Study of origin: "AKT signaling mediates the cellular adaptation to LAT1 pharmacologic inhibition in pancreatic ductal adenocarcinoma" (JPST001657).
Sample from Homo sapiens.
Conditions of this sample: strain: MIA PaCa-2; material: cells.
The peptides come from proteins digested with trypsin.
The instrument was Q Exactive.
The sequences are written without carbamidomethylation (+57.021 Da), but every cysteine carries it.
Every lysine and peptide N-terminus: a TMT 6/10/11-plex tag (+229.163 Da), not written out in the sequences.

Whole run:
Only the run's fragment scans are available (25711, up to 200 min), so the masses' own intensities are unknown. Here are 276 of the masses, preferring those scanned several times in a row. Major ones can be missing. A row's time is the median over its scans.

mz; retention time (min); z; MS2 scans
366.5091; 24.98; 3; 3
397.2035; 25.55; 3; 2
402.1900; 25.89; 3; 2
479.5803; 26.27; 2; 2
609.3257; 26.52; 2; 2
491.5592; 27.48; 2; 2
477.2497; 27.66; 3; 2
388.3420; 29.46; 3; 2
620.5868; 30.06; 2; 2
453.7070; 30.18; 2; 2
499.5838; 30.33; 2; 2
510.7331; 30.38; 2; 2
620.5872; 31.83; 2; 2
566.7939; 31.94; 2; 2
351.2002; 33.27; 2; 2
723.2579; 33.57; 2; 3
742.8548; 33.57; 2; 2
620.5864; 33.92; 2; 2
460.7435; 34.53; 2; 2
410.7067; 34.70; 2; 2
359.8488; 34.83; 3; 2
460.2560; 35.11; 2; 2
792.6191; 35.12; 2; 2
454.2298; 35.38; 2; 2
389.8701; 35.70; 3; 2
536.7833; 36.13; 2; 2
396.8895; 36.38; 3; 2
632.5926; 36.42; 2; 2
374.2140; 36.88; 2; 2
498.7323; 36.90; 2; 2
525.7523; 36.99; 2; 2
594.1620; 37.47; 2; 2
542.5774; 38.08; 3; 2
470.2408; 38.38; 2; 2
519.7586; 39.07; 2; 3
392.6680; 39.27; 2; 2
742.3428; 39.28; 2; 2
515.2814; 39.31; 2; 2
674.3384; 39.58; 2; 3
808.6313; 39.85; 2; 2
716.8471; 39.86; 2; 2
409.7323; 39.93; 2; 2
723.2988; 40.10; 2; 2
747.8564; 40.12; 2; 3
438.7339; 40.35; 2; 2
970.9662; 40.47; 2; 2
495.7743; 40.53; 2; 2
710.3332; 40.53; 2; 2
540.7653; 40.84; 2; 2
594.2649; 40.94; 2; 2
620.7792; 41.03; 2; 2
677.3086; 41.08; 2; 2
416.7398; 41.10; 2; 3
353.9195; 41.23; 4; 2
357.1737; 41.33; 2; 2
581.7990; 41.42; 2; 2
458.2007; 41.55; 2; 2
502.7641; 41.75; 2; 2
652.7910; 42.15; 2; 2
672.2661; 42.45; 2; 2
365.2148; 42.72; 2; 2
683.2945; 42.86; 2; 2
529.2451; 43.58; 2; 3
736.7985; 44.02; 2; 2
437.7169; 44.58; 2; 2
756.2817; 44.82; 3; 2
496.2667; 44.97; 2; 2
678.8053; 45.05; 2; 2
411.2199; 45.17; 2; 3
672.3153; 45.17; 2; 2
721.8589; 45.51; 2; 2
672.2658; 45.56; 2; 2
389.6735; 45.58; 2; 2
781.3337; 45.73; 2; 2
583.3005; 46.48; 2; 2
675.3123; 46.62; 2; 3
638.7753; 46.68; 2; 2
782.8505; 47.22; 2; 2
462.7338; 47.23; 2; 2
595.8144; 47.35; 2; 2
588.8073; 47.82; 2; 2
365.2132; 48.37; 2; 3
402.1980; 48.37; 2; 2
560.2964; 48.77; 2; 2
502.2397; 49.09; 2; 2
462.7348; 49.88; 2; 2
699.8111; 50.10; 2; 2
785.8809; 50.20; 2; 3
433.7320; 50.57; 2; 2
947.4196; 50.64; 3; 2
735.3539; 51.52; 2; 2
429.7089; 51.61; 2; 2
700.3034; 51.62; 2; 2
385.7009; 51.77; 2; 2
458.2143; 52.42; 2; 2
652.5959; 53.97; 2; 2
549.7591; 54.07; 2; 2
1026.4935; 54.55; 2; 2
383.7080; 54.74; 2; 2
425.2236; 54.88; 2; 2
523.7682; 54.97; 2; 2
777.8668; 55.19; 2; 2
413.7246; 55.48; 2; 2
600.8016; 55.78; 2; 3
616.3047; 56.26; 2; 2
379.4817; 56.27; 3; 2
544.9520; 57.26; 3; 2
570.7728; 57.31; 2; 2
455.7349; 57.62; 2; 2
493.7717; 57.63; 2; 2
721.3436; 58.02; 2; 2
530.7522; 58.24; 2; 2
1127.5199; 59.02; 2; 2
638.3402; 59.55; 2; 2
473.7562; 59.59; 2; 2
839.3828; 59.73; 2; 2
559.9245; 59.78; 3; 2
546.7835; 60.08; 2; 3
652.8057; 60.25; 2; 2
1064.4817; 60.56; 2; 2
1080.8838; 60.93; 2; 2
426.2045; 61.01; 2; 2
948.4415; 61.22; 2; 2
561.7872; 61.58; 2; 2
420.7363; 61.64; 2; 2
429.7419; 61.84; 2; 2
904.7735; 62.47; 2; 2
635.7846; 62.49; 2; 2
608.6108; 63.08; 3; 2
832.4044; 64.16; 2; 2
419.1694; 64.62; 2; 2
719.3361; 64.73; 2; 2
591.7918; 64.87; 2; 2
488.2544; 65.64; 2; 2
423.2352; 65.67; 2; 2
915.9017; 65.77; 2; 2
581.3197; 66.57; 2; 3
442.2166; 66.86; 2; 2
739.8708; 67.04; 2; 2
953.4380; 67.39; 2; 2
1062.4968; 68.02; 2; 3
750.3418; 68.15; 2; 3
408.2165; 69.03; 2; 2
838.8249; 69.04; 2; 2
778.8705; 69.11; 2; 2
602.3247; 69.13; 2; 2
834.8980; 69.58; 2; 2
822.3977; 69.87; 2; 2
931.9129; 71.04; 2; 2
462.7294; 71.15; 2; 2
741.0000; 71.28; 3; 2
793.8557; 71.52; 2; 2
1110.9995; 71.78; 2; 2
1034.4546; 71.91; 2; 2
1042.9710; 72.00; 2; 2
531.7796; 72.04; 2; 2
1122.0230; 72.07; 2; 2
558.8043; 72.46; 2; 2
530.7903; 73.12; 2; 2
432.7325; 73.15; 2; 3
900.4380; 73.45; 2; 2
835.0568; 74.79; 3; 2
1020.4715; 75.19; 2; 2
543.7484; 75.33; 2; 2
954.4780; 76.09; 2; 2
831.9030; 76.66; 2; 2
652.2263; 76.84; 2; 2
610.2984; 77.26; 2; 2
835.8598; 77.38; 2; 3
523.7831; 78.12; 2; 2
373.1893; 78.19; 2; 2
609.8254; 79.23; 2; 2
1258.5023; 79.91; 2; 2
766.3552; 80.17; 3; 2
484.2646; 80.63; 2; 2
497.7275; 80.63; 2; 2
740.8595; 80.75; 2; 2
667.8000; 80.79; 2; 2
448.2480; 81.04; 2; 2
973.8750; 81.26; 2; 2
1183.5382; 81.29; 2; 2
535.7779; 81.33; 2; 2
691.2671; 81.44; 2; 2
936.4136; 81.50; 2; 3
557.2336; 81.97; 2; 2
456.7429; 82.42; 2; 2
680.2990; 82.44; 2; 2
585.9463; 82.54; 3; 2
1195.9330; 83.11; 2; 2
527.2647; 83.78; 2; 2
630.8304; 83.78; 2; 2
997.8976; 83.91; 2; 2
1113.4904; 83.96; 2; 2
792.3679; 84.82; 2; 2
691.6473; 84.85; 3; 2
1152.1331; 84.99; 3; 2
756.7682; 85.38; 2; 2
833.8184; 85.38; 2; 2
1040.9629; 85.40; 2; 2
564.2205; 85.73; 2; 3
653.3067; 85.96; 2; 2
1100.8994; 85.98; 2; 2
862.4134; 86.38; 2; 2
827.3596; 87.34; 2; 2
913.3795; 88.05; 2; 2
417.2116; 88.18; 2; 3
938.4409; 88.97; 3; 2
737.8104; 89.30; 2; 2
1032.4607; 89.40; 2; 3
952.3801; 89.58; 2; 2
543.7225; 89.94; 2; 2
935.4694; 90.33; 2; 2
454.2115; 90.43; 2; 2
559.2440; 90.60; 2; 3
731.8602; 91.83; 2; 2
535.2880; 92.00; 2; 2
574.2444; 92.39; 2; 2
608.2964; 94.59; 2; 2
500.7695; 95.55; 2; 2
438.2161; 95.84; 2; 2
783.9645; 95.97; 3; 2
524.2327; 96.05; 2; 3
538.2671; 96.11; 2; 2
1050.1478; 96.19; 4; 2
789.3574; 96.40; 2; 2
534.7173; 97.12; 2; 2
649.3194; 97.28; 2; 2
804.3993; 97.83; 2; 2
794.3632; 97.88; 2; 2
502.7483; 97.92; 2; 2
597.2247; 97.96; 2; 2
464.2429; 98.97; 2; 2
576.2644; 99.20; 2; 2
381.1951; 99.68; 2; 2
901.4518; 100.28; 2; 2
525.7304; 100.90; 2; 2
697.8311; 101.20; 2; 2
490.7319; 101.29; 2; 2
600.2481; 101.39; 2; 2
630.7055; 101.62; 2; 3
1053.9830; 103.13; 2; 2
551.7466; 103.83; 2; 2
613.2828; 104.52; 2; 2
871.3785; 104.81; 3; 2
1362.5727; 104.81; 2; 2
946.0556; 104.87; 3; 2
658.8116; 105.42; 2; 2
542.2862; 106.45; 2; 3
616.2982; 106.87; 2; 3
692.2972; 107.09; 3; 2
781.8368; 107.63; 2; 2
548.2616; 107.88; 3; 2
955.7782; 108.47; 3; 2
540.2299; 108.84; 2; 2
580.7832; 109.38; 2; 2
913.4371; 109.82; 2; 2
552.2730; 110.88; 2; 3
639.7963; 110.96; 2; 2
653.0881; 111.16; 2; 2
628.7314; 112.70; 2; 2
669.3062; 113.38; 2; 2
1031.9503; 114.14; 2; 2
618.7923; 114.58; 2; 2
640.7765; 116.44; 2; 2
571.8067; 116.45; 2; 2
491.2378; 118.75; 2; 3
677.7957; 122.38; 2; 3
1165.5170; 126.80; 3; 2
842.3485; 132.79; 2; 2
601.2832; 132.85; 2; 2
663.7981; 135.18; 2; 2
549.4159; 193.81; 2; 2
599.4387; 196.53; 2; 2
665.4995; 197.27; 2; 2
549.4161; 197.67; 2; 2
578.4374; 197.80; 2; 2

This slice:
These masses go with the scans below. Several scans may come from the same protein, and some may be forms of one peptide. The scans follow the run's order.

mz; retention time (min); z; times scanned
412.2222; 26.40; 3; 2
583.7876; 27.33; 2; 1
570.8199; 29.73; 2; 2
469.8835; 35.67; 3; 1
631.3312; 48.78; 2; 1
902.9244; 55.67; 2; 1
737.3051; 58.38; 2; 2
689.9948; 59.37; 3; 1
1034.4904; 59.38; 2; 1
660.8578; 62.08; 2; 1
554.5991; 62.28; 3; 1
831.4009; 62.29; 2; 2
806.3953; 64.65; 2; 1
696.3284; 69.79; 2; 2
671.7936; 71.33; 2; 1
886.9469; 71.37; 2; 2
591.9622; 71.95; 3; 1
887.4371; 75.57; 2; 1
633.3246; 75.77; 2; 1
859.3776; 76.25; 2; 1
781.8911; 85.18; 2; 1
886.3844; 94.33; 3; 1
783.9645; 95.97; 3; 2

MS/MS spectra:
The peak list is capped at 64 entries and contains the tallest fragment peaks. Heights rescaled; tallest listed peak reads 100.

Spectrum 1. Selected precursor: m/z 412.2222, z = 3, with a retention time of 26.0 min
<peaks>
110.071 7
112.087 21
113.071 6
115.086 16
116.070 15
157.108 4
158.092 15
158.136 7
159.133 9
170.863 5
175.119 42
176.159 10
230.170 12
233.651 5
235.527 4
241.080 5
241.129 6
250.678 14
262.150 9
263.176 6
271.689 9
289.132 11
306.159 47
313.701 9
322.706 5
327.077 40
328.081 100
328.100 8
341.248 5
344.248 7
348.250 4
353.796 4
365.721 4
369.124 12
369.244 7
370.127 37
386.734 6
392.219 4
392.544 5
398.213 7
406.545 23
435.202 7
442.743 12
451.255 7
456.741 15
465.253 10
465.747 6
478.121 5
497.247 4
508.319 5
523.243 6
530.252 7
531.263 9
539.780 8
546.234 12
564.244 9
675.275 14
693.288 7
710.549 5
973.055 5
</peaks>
Annotated peaks: 175.119: y1+ +R, 306.159: y2+ +M, 435.202: y3+ +E, 564.244: y4+ +E, 693.288: y5+ +E, 271.689: b2++ +RR, 465.253: b5++ +EEE, 157.108: y1-H2O+, 158.092: y1-NH3+, 289.132: y2-NH3+, 546.234: y4-H2O+, 675.275: y5-H2O+, 263.176: b2-NH3++, 392.219: b4-NH3++, 456.741: b5-NH3++, 406.545: prec-NH3+++, 112.087: Imm-R-NH3, 230.170: intact tag
Putative IDs: {"RREEEMR": "confident"}
Protein: Non-POU domain-containing octamer-binding protein (NONO, Q15233)

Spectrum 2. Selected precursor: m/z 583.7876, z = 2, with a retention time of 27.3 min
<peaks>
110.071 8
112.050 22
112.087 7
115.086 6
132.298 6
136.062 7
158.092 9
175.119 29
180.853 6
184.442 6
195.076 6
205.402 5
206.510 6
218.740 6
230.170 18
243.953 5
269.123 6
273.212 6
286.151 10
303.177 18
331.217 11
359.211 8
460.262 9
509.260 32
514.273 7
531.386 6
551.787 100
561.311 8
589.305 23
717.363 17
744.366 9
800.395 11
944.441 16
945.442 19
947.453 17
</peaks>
Annotated peaks: 175.119: y1+ +R, 303.177: y2+ +Q, 359.211: b1+ +E, 460.262: b2+ +T, 589.305: b3+ +E, 717.363: b4+ +Q, 158.092: y1-NH3+, 286.151: y2-NH3+, 514.273: y4-CH4SO+, 744.366: y6-CH4SO+, 800.395: b5-CH4SO+, 331.217: a1+, 561.311: a3+, 551.787: prec-CH4SO++, 112.087: Imm-R-NH3, 230.170: intact tag
Putative IDs: {"ETEQM(+15.99)QR": "confident"}
Protein: STE20-like serine/threonine-protein kinase (SLK, Q9H2G2)

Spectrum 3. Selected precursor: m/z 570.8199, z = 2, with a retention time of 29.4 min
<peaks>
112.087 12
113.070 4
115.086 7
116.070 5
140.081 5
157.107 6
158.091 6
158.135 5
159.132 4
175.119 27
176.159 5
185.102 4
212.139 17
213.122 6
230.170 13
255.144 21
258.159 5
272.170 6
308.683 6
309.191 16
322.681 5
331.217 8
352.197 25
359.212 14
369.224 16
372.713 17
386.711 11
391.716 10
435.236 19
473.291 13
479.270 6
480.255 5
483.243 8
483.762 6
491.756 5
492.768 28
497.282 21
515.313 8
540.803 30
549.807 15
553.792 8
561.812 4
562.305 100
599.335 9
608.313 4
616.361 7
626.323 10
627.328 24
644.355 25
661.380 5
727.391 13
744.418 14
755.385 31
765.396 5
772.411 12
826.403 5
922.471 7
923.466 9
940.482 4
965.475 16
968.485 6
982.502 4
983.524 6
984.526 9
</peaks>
Annotated peaks: 175.119: y1+ +R, 272.170: y2+ +P, 369.224: y3+ +P, 497.282: y4+ +Q, 626.323: y5+ +E, 391.716: y6++ +R, 359.212: b1+ +E, 515.313: b2+ +R, 644.355: b3+ +E, 772.411: b4+ +Q, 386.711: b4++, 435.236: b5++ +P, 483.762: b6++ +P, 157.107: y1-H2O+, 158.091: y1-NH3+, 255.144: y2-NH3+, 352.197: y3-NH3+, 479.270: y4-H2O+, 480.255: y4-NH3+, 608.313: y5-H2O+, 765.396: y6-NH3+, 627.328: b3-NH3+, 755.385: b4-NH3+, 331.217: a1+, 616.361: a3+, 744.418: a4+, 561.812: prec-H2O++, 562.305: prec-NH3++, 112.087: Imm-R-NH3, 230.170: intact tag
Putative IDs: {"EREQPPR": "confident"}
Protein: Non-POU domain-containing octamer-binding protein (NONO, Q15233) (or a close relative)

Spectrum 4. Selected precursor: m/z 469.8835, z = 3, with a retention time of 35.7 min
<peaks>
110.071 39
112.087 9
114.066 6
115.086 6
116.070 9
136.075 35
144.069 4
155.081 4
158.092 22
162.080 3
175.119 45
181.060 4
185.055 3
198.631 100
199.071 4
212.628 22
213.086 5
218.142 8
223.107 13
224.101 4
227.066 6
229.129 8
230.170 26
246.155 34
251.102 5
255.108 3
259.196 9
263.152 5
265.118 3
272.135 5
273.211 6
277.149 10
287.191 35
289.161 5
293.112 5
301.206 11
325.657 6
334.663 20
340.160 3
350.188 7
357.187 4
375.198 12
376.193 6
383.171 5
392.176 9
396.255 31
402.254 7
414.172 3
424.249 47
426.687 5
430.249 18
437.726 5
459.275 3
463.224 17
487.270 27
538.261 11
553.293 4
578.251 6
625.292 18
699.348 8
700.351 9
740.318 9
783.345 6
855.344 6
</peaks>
Annotated peaks: 175.119: y1+ +R, 246.155: y2+ +A, 375.198: y3+ +E, 538.261: y4+ +Y, 625.292: y5+ +S, 740.318: y6+ +D, 855.344: y7+ +D, 287.191: b1+ +G, 424.249: b2+ +H, 212.628: b2++, 553.293: b3+ +E, 277.149: b3++, 334.663: b4++ +D, 783.345: b5+ +D, 392.176: b5++, 158.092: y1-NH3+, 229.129: y2-NH3+, 357.187: y3-H2O+, 325.657: b4-H2O++, 383.171: b5-H2O++, 426.687: b6-H2O++, 259.196: a1+, 396.255: a2+, 223.107: internal SY-CO, 251.102: internal SY, 265.118: internal YE-CO, 293.112: internal YE, 110.071: Imm-H, 112.087: Imm-R-NH3, 136.075: Imm-Y, 230.170: intact tag
Putative IDs: {"GHEDDSYEAR": "confident"}
Protein: Activity-dependent neuroprotector homeobox protein (ADNP, Q9H2P0)

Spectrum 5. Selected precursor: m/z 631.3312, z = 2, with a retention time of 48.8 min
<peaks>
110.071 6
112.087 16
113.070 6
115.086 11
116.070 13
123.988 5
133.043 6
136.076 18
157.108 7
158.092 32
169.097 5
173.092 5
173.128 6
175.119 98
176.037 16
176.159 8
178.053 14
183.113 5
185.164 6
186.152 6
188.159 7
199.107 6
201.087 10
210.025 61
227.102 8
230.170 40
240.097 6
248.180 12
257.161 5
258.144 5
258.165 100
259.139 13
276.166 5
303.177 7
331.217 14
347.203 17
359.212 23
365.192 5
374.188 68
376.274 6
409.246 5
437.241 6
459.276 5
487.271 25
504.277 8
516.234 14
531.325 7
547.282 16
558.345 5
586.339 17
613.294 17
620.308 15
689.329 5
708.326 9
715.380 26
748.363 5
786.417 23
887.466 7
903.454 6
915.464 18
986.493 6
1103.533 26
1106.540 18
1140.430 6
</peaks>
Annotated peaks: 175.119: y1+ +R, 276.166: y2+ +T, 347.203: y3+ +A, 547.282: y5+ +AE, 903.454: y8+ +QVE, 359.212: b1+ +E, 487.271: b2+ +Q, 586.339: b3+ +V, 715.380: b4+ +E, 786.417: b5+ +A, 915.464: b6+ +E, 986.493: b7+ +A, 157.108: y1-H2O+, 158.092: y1-NH3+, 259.139: y2-NH3+, 331.217: a1+, 459.276: a2+, 558.345: a3+, 887.466: a6+, 112.087: Imm-R-NH3, 230.170: intact tag
Putative IDs: {"EQVEAEATR": "confident"}
Protein: Axin-1 (AXIN1, O15169)

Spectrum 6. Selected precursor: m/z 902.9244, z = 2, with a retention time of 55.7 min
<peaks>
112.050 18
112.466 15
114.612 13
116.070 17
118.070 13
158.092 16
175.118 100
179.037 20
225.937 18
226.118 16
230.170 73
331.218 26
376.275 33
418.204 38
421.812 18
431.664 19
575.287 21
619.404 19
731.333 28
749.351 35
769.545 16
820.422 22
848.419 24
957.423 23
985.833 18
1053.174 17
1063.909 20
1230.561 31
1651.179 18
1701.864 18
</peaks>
Annotated peaks: 175.118: y1+ +R, 418.204: y3+ +NE, 731.333: y6+ +TPD, 957.423: y8+ +PE, 1230.561: y11+ +SSV, 331.218: b1+ +T, 575.287: b3+ +ED, 749.351: b5+ +SS, 848.419: b6+ +V, 158.092: y1-NH3+, 820.422: a6+, 230.170: intact tag
Putative IDs: {"TEDSSVPETPDNER": "confident"}
Protein: SWI/SNF-related matrix-associated actin-dependent regulator of chromatin subfamily A containing DEAD/H box 1 (SMARCAD1, Q9H4L7)

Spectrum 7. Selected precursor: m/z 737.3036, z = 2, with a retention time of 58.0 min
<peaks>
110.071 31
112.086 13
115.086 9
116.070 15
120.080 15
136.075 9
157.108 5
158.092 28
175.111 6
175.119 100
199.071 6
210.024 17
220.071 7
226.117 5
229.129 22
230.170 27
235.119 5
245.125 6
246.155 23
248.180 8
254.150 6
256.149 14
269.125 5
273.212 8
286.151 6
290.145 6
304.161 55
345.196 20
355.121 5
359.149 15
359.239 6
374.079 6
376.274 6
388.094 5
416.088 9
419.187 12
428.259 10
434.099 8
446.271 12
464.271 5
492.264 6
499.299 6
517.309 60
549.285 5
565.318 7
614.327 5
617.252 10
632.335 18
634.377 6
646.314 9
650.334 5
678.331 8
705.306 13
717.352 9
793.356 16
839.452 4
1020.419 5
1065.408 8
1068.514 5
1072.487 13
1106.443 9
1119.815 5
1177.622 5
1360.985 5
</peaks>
Annotated peaks: 175.119: y1+ +R, 304.161: y2+ +E, 419.187: y3+ +D, 345.196: b1+ +N(+0.98), 492.264: b2+ +F, 549.285: b3+ +G, 678.331: b4+ +E, 793.356: b5+ +D, 157.108: y1-H2O+, 158.092: y1-NH3+, 286.151: y2-H2O+, 617.252: y5-CH4SO+, 1065.408: y9-CH4SO+, 1106.443: b8-CH4SO+, 464.271: a2+, 650.334: a4+, 705.306: prec-CH4SO++, 112.086: Imm-R-NH3, 120.080: Imm-F, 230.170: intact tag
Putative IDs: {"N(+0.98)FGEDM(+15.99)DDER": "confident"}
Protein: Polyadenylate-binding protein 1 (PABPC1, P11940) (or a close relative)

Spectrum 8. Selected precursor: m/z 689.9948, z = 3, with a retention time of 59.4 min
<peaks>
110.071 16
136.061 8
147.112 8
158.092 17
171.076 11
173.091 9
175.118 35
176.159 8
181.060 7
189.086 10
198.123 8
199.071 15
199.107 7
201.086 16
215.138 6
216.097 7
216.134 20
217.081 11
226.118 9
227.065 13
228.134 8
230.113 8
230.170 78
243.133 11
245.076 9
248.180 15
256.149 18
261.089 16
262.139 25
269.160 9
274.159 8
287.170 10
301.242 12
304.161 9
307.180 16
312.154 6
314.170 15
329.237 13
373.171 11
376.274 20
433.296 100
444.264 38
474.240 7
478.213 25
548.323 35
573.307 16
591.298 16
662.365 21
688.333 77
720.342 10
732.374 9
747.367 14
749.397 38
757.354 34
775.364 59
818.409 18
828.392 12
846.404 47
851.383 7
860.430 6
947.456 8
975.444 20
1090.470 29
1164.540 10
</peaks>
Annotated peaks: 376.274: y1+ +K, 433.296: y2+ +G, 548.323: y3+ +D, 662.365: y4+ +N, 749.397: y5+ +S, 329.237: b1+ +V, 444.264: b2+ +D, 573.307: b3+ +E, 688.333: b4+ +D, 775.364: b5+ +S, 846.404: b6+ +A, 975.444: b7+ +E, 1090.470: b8+ +D, 732.374: y5-NH3+, 860.430: y6-NH3+, 757.354: b5-H2O+, 828.392: b6-H2O+, 301.242: a1+, 747.367: a5+, 818.409: a6+, 173.091: internal AE-CO, 189.086: internal DT-CO, 199.071: internal DT-H2O, 201.086: internal AE, 216.097: internal QS, 217.081: internal DT, 227.065: internal DE-H2O, 230.113: internal TQ, 245.076: internal DE, 230.170: intact tag
Putative IDs: {"VDEDSAEDTQSNDGK": "confident"}
Protein: STE20-like serine/threonine-protein kinase (SLK, Q9H2G2)

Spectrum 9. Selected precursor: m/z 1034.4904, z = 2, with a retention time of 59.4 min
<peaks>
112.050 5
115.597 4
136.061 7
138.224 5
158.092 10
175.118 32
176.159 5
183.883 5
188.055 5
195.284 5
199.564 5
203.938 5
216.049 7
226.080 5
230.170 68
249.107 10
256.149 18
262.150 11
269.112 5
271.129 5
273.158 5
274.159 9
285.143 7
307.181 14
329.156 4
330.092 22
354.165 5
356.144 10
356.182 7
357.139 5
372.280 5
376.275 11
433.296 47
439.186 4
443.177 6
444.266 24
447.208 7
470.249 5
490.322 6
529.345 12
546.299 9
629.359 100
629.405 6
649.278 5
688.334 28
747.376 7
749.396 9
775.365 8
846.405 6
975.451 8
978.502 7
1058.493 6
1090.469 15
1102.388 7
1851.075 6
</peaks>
Same neutral mass as scan 8, at another charge and at about the same time. The peaks in common include that scan's b4+, b5+, b6+, b7+, b8+, y1+, y2+ and y5+.
Annotated peaks: 376.275: y1+ +K, 433.296: y2+ +G, 749.396: y5+ +SND, 978.502: y7+ +TQ, 444.266: b2+ +VD, 688.334: b4+ +ED, 775.365: b5+ +S, 846.405: b6+ +A, 975.451: b7+ +E, 1090.469: b8+ +D, 230.170: intact tag
Putative IDs: {"VDEDSAEDTQSNDGK": "confident"}
Protein: STE20-like serine/threonine-protein kinase (SLK, Q9H2G2)

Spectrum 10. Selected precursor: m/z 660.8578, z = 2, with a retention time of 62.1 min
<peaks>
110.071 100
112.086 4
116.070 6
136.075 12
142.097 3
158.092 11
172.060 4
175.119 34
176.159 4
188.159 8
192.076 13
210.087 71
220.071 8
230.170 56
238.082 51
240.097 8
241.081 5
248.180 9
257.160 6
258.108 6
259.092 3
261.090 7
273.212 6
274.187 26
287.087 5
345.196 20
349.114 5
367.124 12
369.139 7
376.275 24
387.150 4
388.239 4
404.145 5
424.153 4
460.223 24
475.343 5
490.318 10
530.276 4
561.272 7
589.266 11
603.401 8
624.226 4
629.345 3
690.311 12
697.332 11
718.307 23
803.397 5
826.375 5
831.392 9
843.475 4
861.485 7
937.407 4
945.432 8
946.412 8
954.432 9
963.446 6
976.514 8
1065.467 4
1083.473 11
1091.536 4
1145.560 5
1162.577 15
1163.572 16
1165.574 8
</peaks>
Annotated peaks: 376.275: y1+ +K, 490.318: y2+ +N, 603.401: y3+ +I, 861.485: y5+ +EE, 976.514: y6+ +D, 345.196: b1+ +D, 460.223: b2+ +D, 589.266: b3+ +E, 718.307: b4+ +E, 831.392: b5+ +I, 945.432: b6+ +N, 843.475: y5-H2O+, 561.272: a3+, 690.311: a4+, 803.397: a5+, 230.170: intact tag
Putative IDs: {"DDEEINK": "confident"}
Protein: Ankyrin repeat domain-containing protein 12 (ANKRD12, Q6UB98)

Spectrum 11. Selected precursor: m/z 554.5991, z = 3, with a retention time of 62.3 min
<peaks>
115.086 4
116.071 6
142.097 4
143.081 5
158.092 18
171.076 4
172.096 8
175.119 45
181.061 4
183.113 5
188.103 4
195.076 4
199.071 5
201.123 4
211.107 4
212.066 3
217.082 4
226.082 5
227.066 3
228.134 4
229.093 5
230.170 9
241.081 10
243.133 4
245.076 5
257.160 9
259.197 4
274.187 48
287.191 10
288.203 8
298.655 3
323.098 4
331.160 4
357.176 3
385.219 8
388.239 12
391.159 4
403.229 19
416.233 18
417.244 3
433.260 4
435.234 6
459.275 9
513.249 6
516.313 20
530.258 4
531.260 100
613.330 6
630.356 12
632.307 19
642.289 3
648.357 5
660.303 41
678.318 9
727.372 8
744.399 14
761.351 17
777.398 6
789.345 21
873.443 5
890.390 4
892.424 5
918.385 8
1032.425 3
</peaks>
Annotated peaks: 175.119: y1+ +R, 274.187: y2+ +V, 403.229: y3+ +E, 516.313: y4+ +L, 630.356: y5+ +N, 744.399: y6+ +N, 873.443: y7+ +E, 287.191: b1+ +G, 416.233: b2+ +E, 531.260: b3+ +D, 660.303: b4+ +E, 789.345: b5+ +E, 918.385: b6+ +E, 1032.425: b7+ +N, 158.092: y1-NH3+, 257.160: y2-NH3+, 385.219: y3-H2O+, 613.330: y5-NH3+, 727.372: y6-NH3+, 513.249: b3-H2O+, 642.289: b4-H2O+, 259.197: a1+, 388.239: a2+, 632.307: a4+, 761.351: a5+, 890.390: a6+, 217.082: internal ED-CO, 227.066: internal ED-H2O, 228.134: internal NL, 229.093: internal NN, 243.133: internal LE, 245.076: internal ED, 357.176: internal NLE, 230.170: intact tag
Putative IDs: {"GEDEEENNLEVR": "confident"}
Protein: Dolichyl-diphosphooligosaccharide--protein glycosyltransferase subunit 1 (RPN1, P04843)

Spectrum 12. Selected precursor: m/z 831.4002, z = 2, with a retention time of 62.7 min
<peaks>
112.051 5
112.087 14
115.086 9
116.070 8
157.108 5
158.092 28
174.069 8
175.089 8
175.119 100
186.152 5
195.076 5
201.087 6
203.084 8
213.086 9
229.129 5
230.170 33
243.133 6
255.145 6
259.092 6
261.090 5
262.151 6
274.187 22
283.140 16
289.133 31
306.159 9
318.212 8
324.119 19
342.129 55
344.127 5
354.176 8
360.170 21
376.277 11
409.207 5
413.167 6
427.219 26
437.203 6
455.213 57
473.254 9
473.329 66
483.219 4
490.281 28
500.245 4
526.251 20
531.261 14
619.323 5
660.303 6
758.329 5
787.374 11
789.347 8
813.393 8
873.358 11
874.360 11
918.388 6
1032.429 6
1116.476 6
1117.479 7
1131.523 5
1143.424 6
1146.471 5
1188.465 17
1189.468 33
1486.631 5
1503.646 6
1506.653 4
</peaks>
Same neutral mass as scan 11, at another charge and at about the same time. The peaks in common include that scan's b3+, b4+, b5+, b6+, b7+, y1+ and y2+.
Annotated peaks: 175.119: y1+ +R, 274.187: y2+ +V, 1131.523: y9+, 531.261: b3+ +GED, 660.303: b4+ +E, 789.347: b5+ +E, 918.388: b6+ +E, 1032.429: b7+ +N, 1146.471: b8+ +N, 157.108: y1-H2O+, 158.092: y1-NH3+, 112.087: Imm-R-NH3, 230.170: intact tag
Putative IDs: {"GEDEEENNLEVR": "fairly confident"}
Protein: Dolichyl-diphosphooligosaccharide--protein glycosyltransferase subunit 1 (RPN1, P04843)

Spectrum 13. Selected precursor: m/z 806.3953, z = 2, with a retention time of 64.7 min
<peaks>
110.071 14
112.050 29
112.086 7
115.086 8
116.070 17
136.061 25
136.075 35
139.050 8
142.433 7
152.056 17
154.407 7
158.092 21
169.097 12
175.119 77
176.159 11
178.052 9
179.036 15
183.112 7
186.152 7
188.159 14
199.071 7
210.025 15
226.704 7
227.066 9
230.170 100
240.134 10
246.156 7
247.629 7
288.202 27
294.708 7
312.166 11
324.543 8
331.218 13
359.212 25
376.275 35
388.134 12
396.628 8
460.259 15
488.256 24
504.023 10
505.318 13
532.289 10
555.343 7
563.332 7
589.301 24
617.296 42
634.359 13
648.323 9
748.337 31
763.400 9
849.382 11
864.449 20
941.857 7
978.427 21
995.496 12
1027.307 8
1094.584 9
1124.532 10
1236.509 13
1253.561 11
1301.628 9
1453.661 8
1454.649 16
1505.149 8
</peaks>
Annotated peaks: 376.275: y1+ +K, 505.318: y2+ +E, 634.359: y3+ +E, 763.400: y4+ +E, 864.449: y5+ +T, 995.496: y6+ +M, 1124.532: y7+ +E, 359.212: b1+ +E, 488.256: b2+ +E, 617.296: b3+ +E, 748.337: b4+ +M, 849.382: b5+ +T, 978.427: b6+ +E, 1236.509: b8+ +EE, 331.218: a1+, 460.259: a2+, 589.301: a3+, 388.134: internal EEE, 230.170: intact tag
Putative IDs: {"EEEMTEEEK": "confident"}
Protein: Transcription elongation regulator 1 (TCERG1, O14776)

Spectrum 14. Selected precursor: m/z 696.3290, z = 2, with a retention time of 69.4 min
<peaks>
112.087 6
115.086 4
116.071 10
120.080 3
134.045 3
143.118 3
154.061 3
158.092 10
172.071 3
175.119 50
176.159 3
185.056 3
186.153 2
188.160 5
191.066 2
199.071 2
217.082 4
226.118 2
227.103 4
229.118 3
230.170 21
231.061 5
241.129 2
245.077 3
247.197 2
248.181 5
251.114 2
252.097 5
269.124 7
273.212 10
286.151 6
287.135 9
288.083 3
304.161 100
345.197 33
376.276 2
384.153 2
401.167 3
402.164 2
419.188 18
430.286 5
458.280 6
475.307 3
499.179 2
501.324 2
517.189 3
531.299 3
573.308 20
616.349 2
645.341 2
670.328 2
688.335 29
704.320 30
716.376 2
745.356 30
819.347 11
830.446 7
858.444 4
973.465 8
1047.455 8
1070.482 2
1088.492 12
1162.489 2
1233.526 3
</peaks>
Annotated peaks: 175.119: y1+ +R, 304.161: y2+ +E, 419.188: y3+ +D, 704.320: y6+ +GID, 819.347: y7+ +D, 1047.455: y9+ +LD, 345.197: b1+ +N(+0.98), 458.280: b2+ +L, 573.308: b3+ +D, 688.335: b4+ +D, 745.356: b5+ +G, 858.444: b6+ +I, 973.465: b7+ +D, 1088.492: b8+ +D, 158.092: y1-NH3+, 286.151: y2-H2O+, 287.135: y2-NH3+, 402.164: y3-NH3+, 517.189: y4-NH3+, 401.167: y7-H2O++, 670.328: b4-H2O+, 1070.482: b8-H2O+, 430.286: a2+, 830.446: a6+, 217.082: internal DE-CO, 229.118: internal LD, 231.061: internal DD, 245.077: internal DE, 288.083: internal DDG, 112.087: Imm-R-NH3, 230.170: intact tag
Putative IDs: {"N(+0.98)LDDGIDDER": "confident"}
Protein: Polyadenylate-binding protein 1 (PABPC1, P11940) (or a close relative)

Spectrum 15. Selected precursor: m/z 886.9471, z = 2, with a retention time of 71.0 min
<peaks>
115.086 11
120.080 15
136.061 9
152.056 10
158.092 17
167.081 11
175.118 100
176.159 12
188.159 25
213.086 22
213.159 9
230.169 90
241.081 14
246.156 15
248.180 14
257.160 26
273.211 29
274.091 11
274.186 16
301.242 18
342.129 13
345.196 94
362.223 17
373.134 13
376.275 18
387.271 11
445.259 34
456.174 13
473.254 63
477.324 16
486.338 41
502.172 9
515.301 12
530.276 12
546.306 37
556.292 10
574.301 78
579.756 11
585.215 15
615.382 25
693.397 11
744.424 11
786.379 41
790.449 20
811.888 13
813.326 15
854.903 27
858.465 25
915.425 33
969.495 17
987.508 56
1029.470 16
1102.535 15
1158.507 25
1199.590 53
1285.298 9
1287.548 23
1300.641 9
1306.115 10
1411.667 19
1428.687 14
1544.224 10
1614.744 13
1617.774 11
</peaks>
Annotated peaks: 175.118: y1+ +R, 274.186: y2+ +V, 387.271: y3+ +I, 486.338: y4+ +V, 615.382: y5+ +E, 744.424: y6+ +E, 858.465: y7+ +N, 987.508: y8+ +E, 1102.535: y9+ +D, 1199.590: y10+ +P, 1300.641: y11+ +T, 1428.687: y12+ +Q, 345.196: b1+ +D, 473.254: b2+ +Q, 574.301: b3+ +T, 786.379: b5+ +PD, 915.425: b6+ +E, 1029.470: b7+ +N, 1158.507: b8+ +E, 1287.548: b9+ +E, 158.092: y1-NH3+, 257.160: y2-NH3+, 969.495: y8-H2O+, 1411.667: y12-NH3+, 556.292: b3-H2O+, 445.259: a2+, 546.306: a3+, 213.086: internal PD, 213.159: internal VI, 342.129: internal PDE, 373.134: internal ENE, 456.174: internal PDEN, 502.172: internal ENEE, 585.215: internal PDENE, 230.169: intact tag
Putative IDs: {"DQTPDENEEVIVR": "confident"}
Protein: Insulin-like growth factor 2 mRNA-binding protein 2 (IGF2BP2, Q9Y6M1)

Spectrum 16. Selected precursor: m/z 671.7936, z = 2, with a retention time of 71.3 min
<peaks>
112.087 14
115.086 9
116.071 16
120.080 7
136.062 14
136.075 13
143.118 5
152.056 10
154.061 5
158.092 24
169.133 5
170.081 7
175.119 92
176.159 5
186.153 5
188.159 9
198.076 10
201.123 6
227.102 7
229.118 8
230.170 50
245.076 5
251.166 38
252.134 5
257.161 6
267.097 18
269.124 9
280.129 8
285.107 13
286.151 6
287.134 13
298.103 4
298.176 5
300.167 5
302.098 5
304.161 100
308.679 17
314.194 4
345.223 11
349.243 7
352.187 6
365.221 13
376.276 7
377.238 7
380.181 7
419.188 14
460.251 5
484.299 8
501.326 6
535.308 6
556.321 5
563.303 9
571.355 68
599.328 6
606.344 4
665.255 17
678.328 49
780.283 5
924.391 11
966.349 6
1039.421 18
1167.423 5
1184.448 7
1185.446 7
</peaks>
Compared with scan 7, this peptide measures about 131.02 Da lighter. Shared peaks include that scan's y1+, y2+ and y3+.
Annotated peaks: 175.119: y1+ +R, 304.161: y2+ +E, 419.188: y3+ +D, 665.255: y5+ +MD, 780.283: y6+ +D, 966.349: y8+ +GE, 377.238: b1+ +F, 563.303: b3+ +GE, 678.328: b4+ +D, 924.391: b6+ +MD, 1039.421: b7+ +D, 158.092: y1-NH3+, 286.151: y2-H2O+, 287.134: y2-NH3+, 349.243: a1+, 535.308: a3+, 245.076: internal ED, 302.098: internal GED, 112.087: Imm-R-NH3, 120.080: Imm-F, 230.170: intact tag
Putative IDs: {"FGEDMDDER": "confident"}
Protein: Polyadenylate-binding protein 1 (PABPC1, P11940) (or a close relative)

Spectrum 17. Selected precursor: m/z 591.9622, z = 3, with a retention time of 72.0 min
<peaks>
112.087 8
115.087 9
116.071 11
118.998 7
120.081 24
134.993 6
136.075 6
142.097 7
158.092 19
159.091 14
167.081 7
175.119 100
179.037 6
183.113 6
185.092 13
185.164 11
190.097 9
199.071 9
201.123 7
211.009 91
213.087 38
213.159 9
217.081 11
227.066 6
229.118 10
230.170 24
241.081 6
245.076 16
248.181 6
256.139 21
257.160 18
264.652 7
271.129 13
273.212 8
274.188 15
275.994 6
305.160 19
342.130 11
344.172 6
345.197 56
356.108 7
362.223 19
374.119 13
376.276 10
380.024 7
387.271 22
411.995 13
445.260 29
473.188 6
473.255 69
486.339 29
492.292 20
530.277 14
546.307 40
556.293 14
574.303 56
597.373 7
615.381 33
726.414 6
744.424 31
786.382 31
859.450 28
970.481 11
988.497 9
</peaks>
Against scan 15, this peptide measures about 0.99 Da heavier. The peaks in common include scan 15's b3+, b5+, y1+, y2+, y3+, y4+, y5+ and y6+. Shifted by that mass: scan 15's y7+ to 859.450, y8+ to 988.497.
Annotated peaks: 175.119: y1+ +R, 274.188: y2+ +V, 387.271: y3+ +I, 486.339: y4+ +V, 615.381: y5+ +E, 744.424: y6+ +E, 859.450: y7+ +N(+0.98), 988.497: y8+ +E, 345.197: b1+ +D, 473.255: b2+ +Q, 574.303: b3+ +T, 786.382: b5+ +PD, 158.092: y1-NH3+, 257.160: y2-NH3+, 597.373: y5-H2O+, 726.414: y6-H2O+, 970.481: y8-H2O+, 556.293: b3-H2O+, 445.260: a2+, 546.307: a3+, 185.092: internal PD-CO, 185.164: internal VI-CO, 201.123: internal EV-CO, 213.087: internal PD, 213.159: internal VI, 217.081: internal DE-CO, 227.066: internal DE-H2O, 229.118: internal EV, 245.076: internal DE, 342.130: internal PDE, 356.108: internal EN(+0.98)E-H2O, 374.119: internal EN(+0.98)E, 473.188: internal N(+0.98)EEV, 112.087: Imm-R-NH3, 230.170: intact tag
Putative IDs: {"DQTPDEN(+0.98)EEVIVR": "confident"}
Protein: Insulin-like growth factor 2 mRNA-binding protein 2 (IGF2BP2, Q9Y6M1)

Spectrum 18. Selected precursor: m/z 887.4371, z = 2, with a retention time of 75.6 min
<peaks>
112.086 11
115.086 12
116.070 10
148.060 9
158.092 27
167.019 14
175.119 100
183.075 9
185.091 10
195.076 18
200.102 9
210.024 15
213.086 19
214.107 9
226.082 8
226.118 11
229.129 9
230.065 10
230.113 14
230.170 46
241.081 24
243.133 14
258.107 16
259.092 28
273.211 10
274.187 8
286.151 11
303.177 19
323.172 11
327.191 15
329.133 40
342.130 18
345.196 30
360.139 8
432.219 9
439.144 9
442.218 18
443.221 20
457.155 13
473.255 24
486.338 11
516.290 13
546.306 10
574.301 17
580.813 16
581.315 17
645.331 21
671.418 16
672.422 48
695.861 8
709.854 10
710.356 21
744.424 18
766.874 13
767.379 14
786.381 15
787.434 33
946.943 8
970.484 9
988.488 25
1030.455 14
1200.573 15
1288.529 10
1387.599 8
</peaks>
The same neutral mass as scan 17, at another charge, but 4 min later. The peaks in common include scan 17's b2+, b3+, b5+, y1+, y2+, y4+, y6+ and y8+.
Annotated peaks: 175.119: y1+ +R, 274.187: y2+ +V, 486.338: y4+ +VI, 744.424: y6+ +EE, 988.488: y8+ +EN(+0.98), 1200.573: y10+ +PD, 345.196: b1+ +D, 473.255: b2+ +Q, 574.301: b3+ +T, 786.381: b5+ +PD, 1030.455: b7+ +EN(+0.98), 1288.529: b9+ +EE, 1387.599: b10+ +V, 158.092: y1-NH3+, 970.484: y8-H2O+, 546.306: a3+, 342.130: internal PDE, 457.155: internal PDEN(+0.98), 112.086: Imm-R-NH3, 230.170: intact tag
Putative IDs: {"DQTPDEN(+0.98)EEVIVR": "confident"}
Protein: Insulin-like growth factor 2 mRNA-binding protein 2 (IGF2BP2, Q9Y6M1)

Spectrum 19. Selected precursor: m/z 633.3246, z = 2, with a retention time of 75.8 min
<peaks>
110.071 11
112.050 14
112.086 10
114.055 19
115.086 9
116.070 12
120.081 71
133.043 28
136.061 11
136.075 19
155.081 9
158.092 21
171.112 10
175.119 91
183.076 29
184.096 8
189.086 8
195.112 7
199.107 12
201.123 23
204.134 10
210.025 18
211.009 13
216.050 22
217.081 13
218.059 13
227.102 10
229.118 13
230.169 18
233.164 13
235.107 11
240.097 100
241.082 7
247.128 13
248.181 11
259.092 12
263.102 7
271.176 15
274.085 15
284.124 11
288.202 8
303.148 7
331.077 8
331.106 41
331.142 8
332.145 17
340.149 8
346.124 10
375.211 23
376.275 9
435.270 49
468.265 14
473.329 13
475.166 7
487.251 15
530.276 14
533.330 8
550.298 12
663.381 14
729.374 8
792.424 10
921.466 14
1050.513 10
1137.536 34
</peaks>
Annotated peaks: -
Putative IDs: no confident match

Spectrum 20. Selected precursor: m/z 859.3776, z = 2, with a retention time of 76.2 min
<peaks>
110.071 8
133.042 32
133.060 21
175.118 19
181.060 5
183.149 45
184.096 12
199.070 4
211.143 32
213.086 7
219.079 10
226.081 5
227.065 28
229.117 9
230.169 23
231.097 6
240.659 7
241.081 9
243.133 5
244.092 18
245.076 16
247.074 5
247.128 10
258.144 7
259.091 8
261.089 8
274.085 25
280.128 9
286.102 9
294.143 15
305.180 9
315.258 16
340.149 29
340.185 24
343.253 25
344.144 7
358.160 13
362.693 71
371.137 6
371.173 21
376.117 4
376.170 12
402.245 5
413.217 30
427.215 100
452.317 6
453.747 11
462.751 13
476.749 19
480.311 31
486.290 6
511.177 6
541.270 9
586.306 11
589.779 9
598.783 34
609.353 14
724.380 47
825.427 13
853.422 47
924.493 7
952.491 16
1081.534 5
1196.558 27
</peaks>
Annotated peaks: 133.060: y1+ +N, 343.253: b1+ +I, 480.311: b2+ +H, 609.353: b3+ +E, 724.380: b4+ +D, 853.422: b5+ +E, 952.491: b6+ +V, 476.749: b6++, 1081.534: b7+ +E, 541.270: b7++, 1196.558: b8+ +D, 598.783: b8++, 244.092: y2-H2O+, 245.076: y2-NH3+, 589.779: b8-H2O++, 315.258: a1+, 452.317: a2+, 825.427: a5+, 924.493: a6+, 340.149: internal EVE-H2O, 344.144: internal DEV, 358.160: internal EVE, 376.117: internal EDM, 511.177: internal HEDE, 110.071: Imm-H, 230.169: intact tag
Putative IDs: {"IHEDEVEDMEEN": "confident"}
Protein: Probable JmjC domain-containing histone demethylation protein 2C (JMJD1C, Q15652)

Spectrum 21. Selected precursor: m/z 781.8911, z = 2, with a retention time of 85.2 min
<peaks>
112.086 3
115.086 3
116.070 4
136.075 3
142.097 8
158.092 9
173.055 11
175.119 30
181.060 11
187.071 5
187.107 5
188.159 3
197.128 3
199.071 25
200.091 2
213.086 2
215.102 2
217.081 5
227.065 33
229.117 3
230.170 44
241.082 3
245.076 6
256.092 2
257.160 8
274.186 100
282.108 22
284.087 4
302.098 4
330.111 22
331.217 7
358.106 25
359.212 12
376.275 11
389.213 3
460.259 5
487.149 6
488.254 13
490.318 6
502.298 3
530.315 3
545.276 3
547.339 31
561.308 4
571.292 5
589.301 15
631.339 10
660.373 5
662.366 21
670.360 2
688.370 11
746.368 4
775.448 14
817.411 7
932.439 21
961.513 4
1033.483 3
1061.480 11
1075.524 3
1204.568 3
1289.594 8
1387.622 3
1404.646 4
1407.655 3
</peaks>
Annotated peaks: 175.119: y1+ +R, 274.186: y2+ +V, 389.213: y3+ +D, 502.298: y4+ +I, 631.339: y5+ +E, 746.368: y6+ +D, 1075.524: y9+ +TVE, 1204.568: y10+ +E, 359.212: b1+ +E, 488.254: b2+ +E, 589.301: b3+ +T, 688.370: b4+ +V, 817.411: b5+ +E, 932.439: b6+ +D, 1061.480: b7+ +E, 1289.594: b9+ +ID, 158.092: y1-NH3+, 257.160: y2-NH3+, 571.292: b3-H2O+, 670.360: b4-H2O+, 331.217: a1+, 460.259: a2+, 561.308: a3+, 660.373: a4+, 1033.483: a7+, 187.107: internal DV-CO, 215.102: internal DV, 217.081: internal ED-CO, 227.065: internal ED-H2O, 229.117: internal VE, 245.076: internal ED, 112.086: Imm-R-NH3, 230.170: intact tag
Putative IDs: {"EETVEDEIDVR": "confident"}
Protein: MORC family CW-type zinc finger protein 3 (MORC3, Q14149)

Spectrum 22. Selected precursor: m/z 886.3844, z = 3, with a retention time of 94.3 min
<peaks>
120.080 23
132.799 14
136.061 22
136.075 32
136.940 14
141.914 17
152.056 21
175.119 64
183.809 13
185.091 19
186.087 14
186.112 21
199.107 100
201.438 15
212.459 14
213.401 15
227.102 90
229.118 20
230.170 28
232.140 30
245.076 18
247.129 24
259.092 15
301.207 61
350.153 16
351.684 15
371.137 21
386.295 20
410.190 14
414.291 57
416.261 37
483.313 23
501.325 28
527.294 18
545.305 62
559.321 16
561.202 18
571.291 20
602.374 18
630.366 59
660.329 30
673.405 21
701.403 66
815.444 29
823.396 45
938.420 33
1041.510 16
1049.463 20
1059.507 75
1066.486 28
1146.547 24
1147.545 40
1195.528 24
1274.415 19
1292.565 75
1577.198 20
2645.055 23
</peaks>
Annotated peaks: 175.119: y1+ +R, 232.140: y2+ +G, 416.261: y4+ +AL, 545.305: y5+ +E, 660.329: y6+ +D, 823.396: y7+ +Y, 938.420: y8+ +D, 1066.486: y9+ +Q, 1195.528: y10+ +E, 1292.565: y11+ +P, 301.207: b1+ +A, 414.291: b2+ +I, 527.294: y5-H2O+, 1049.463: y9-NH3+, 483.313: b3-H3PO4+, 1041.510: b8-H3PO4+, 386.295: a2+, 136.075: Imm-Y, 230.170: intact tag
Putative IDs: {"AIS(+79.97)EANEDPEPEQDYDEALGR": "leaning", "AISEANEDPEPEQDY(+79.97)DEALGR": "doubtful"}
Protein: Protein O-linked-mannose beta-1,2-N-acetylglucosaminyltransferase 1 (POMGNT1, Q8WZA1)

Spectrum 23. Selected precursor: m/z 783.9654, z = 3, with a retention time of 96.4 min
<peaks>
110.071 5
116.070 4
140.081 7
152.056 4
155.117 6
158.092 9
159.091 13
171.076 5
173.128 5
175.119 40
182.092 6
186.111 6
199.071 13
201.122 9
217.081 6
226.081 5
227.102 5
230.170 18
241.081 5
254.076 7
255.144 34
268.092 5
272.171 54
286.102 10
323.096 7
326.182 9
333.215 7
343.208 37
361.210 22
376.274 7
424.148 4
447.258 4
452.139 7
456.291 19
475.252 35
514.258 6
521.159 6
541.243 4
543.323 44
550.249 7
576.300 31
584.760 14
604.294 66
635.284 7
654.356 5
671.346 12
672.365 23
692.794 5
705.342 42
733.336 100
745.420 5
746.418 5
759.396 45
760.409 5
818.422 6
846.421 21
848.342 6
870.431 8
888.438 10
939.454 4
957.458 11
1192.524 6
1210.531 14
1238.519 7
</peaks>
Annotated peaks: 175.119: y1+ +R, 272.171: y2+ +P, 343.208: y3+ +A, 456.291: y4+ +L, 543.323: y5+ +S, 672.365: y6+ +E, 759.396: y7+ +S, 888.438: y8+ +E, 361.210: b1+ +M, 475.252: b2+ +N, 604.294: b3+ +E, 733.336: b4+ +E, 846.421: b5+ +I, 158.092: y1-NH3+, 255.144: y2-NH3+, 326.182: y3-NH3+, 654.356: y6-H2O+, 870.431: y8-H2O+, 957.458: y9-H3PO4+, 333.215: a1+, 447.258: a2+, 576.300: a3+, 705.342: a4+, 818.422: a5+, 173.128: internal SL-CO, 199.071: internal ES-H2O, 201.122: internal SL, 217.081: internal ES, 230.170: intact tag
Putative IDs: {"MNEEIS(+79.97)S(+79.97)DS(+79.97)ESESLAPR": "confident"}
Protein: U3 small nucleolar RNA-interacting protein 2 (RRP9, O43818)

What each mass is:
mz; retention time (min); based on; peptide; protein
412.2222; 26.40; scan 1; RREEEMR; NONO
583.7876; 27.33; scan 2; ETEQM(+15.99)QR; SLK
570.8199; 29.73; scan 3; EREQPPR; NONO (or a close relative)
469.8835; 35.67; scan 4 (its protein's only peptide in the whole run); GHEDDSYEAR; ADNP (rests on one peptide)
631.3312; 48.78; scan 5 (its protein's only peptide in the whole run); EQVEAEATR; AXIN1 (rests on one peptide)
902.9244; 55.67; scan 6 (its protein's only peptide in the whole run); TEDSSVPETPDNER; SMARCAD1 (rests on one peptide)
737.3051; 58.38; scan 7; N(+0.98)FGEDM(+15.99)DDER; PABPC1 (or a close relative)
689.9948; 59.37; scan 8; VDEDSAEDTQSNDGK; SLK
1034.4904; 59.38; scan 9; VDEDSAEDTQSNDGK; SLK
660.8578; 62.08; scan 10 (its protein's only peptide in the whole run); DDEEINK; ANKRD12 (rests on one peptide)
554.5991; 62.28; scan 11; GEDEEENNLEVR; RPN1
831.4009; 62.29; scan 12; GEDEEENNLEVR; RPN1
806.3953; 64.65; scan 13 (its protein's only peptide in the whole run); EEEMTEEEK; TCERG1 (rests on one peptide)
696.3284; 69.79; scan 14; N(+0.98)LDDGIDDER; PABPC1 (or a close relative)
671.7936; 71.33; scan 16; FGEDMDDER; PABPC1 (or a close relative)
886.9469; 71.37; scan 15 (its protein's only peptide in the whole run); DQTPDENEEVIVR; IGF2BP2 (rests on one peptide)
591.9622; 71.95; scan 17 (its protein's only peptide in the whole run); DQTPDEN(+0.98)EEVIVR; IGF2BP2 (rests on one peptide)
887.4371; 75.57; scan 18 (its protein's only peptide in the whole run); DQTPDEN(+0.98)EEVIVR; IGF2BP2 (rests on one peptide)
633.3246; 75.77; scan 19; unassigned; -
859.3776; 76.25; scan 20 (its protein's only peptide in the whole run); IHEDEVEDMEEN; JMJD1C (rests on one peptide)
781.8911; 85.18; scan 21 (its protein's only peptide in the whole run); EETVEDEIDVR; MORC3 (rests on one peptide)
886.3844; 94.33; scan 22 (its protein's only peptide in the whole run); AIS(+79.97)EANEDPEPEQDYDEALGR (site uncertain); POMGNT1 (rests on one peptide)
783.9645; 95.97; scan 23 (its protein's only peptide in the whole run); MNEEIS(+79.97)S(+79.97)DS(+79.97)ESESLAPR; RRP9 (rests on one peptide)

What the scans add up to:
- Scans 1 and 3: 2 peptides of Non-POU domain-containing octamer-binding protein (NONO, Q15233). These scans cover residues 250-256 and 350-356 of its 471 residues. 1 of the peptides could also come from a close relative.
- Scans 2, 8 and 9: 2 peptides of STE20-like serine/threonine-protein kinase (SLK, Q9H2G2). These scans cover residues 561-575 and 1045-1051 of its 1235 residues.
- Scans 7, 14 and 16: 3 peptides of Polyadenylate-binding protein 1 (PABPC1, P11940). These scans cover residues 197-206 and 300-309 of its 636 residues. Each could also come from a close relative.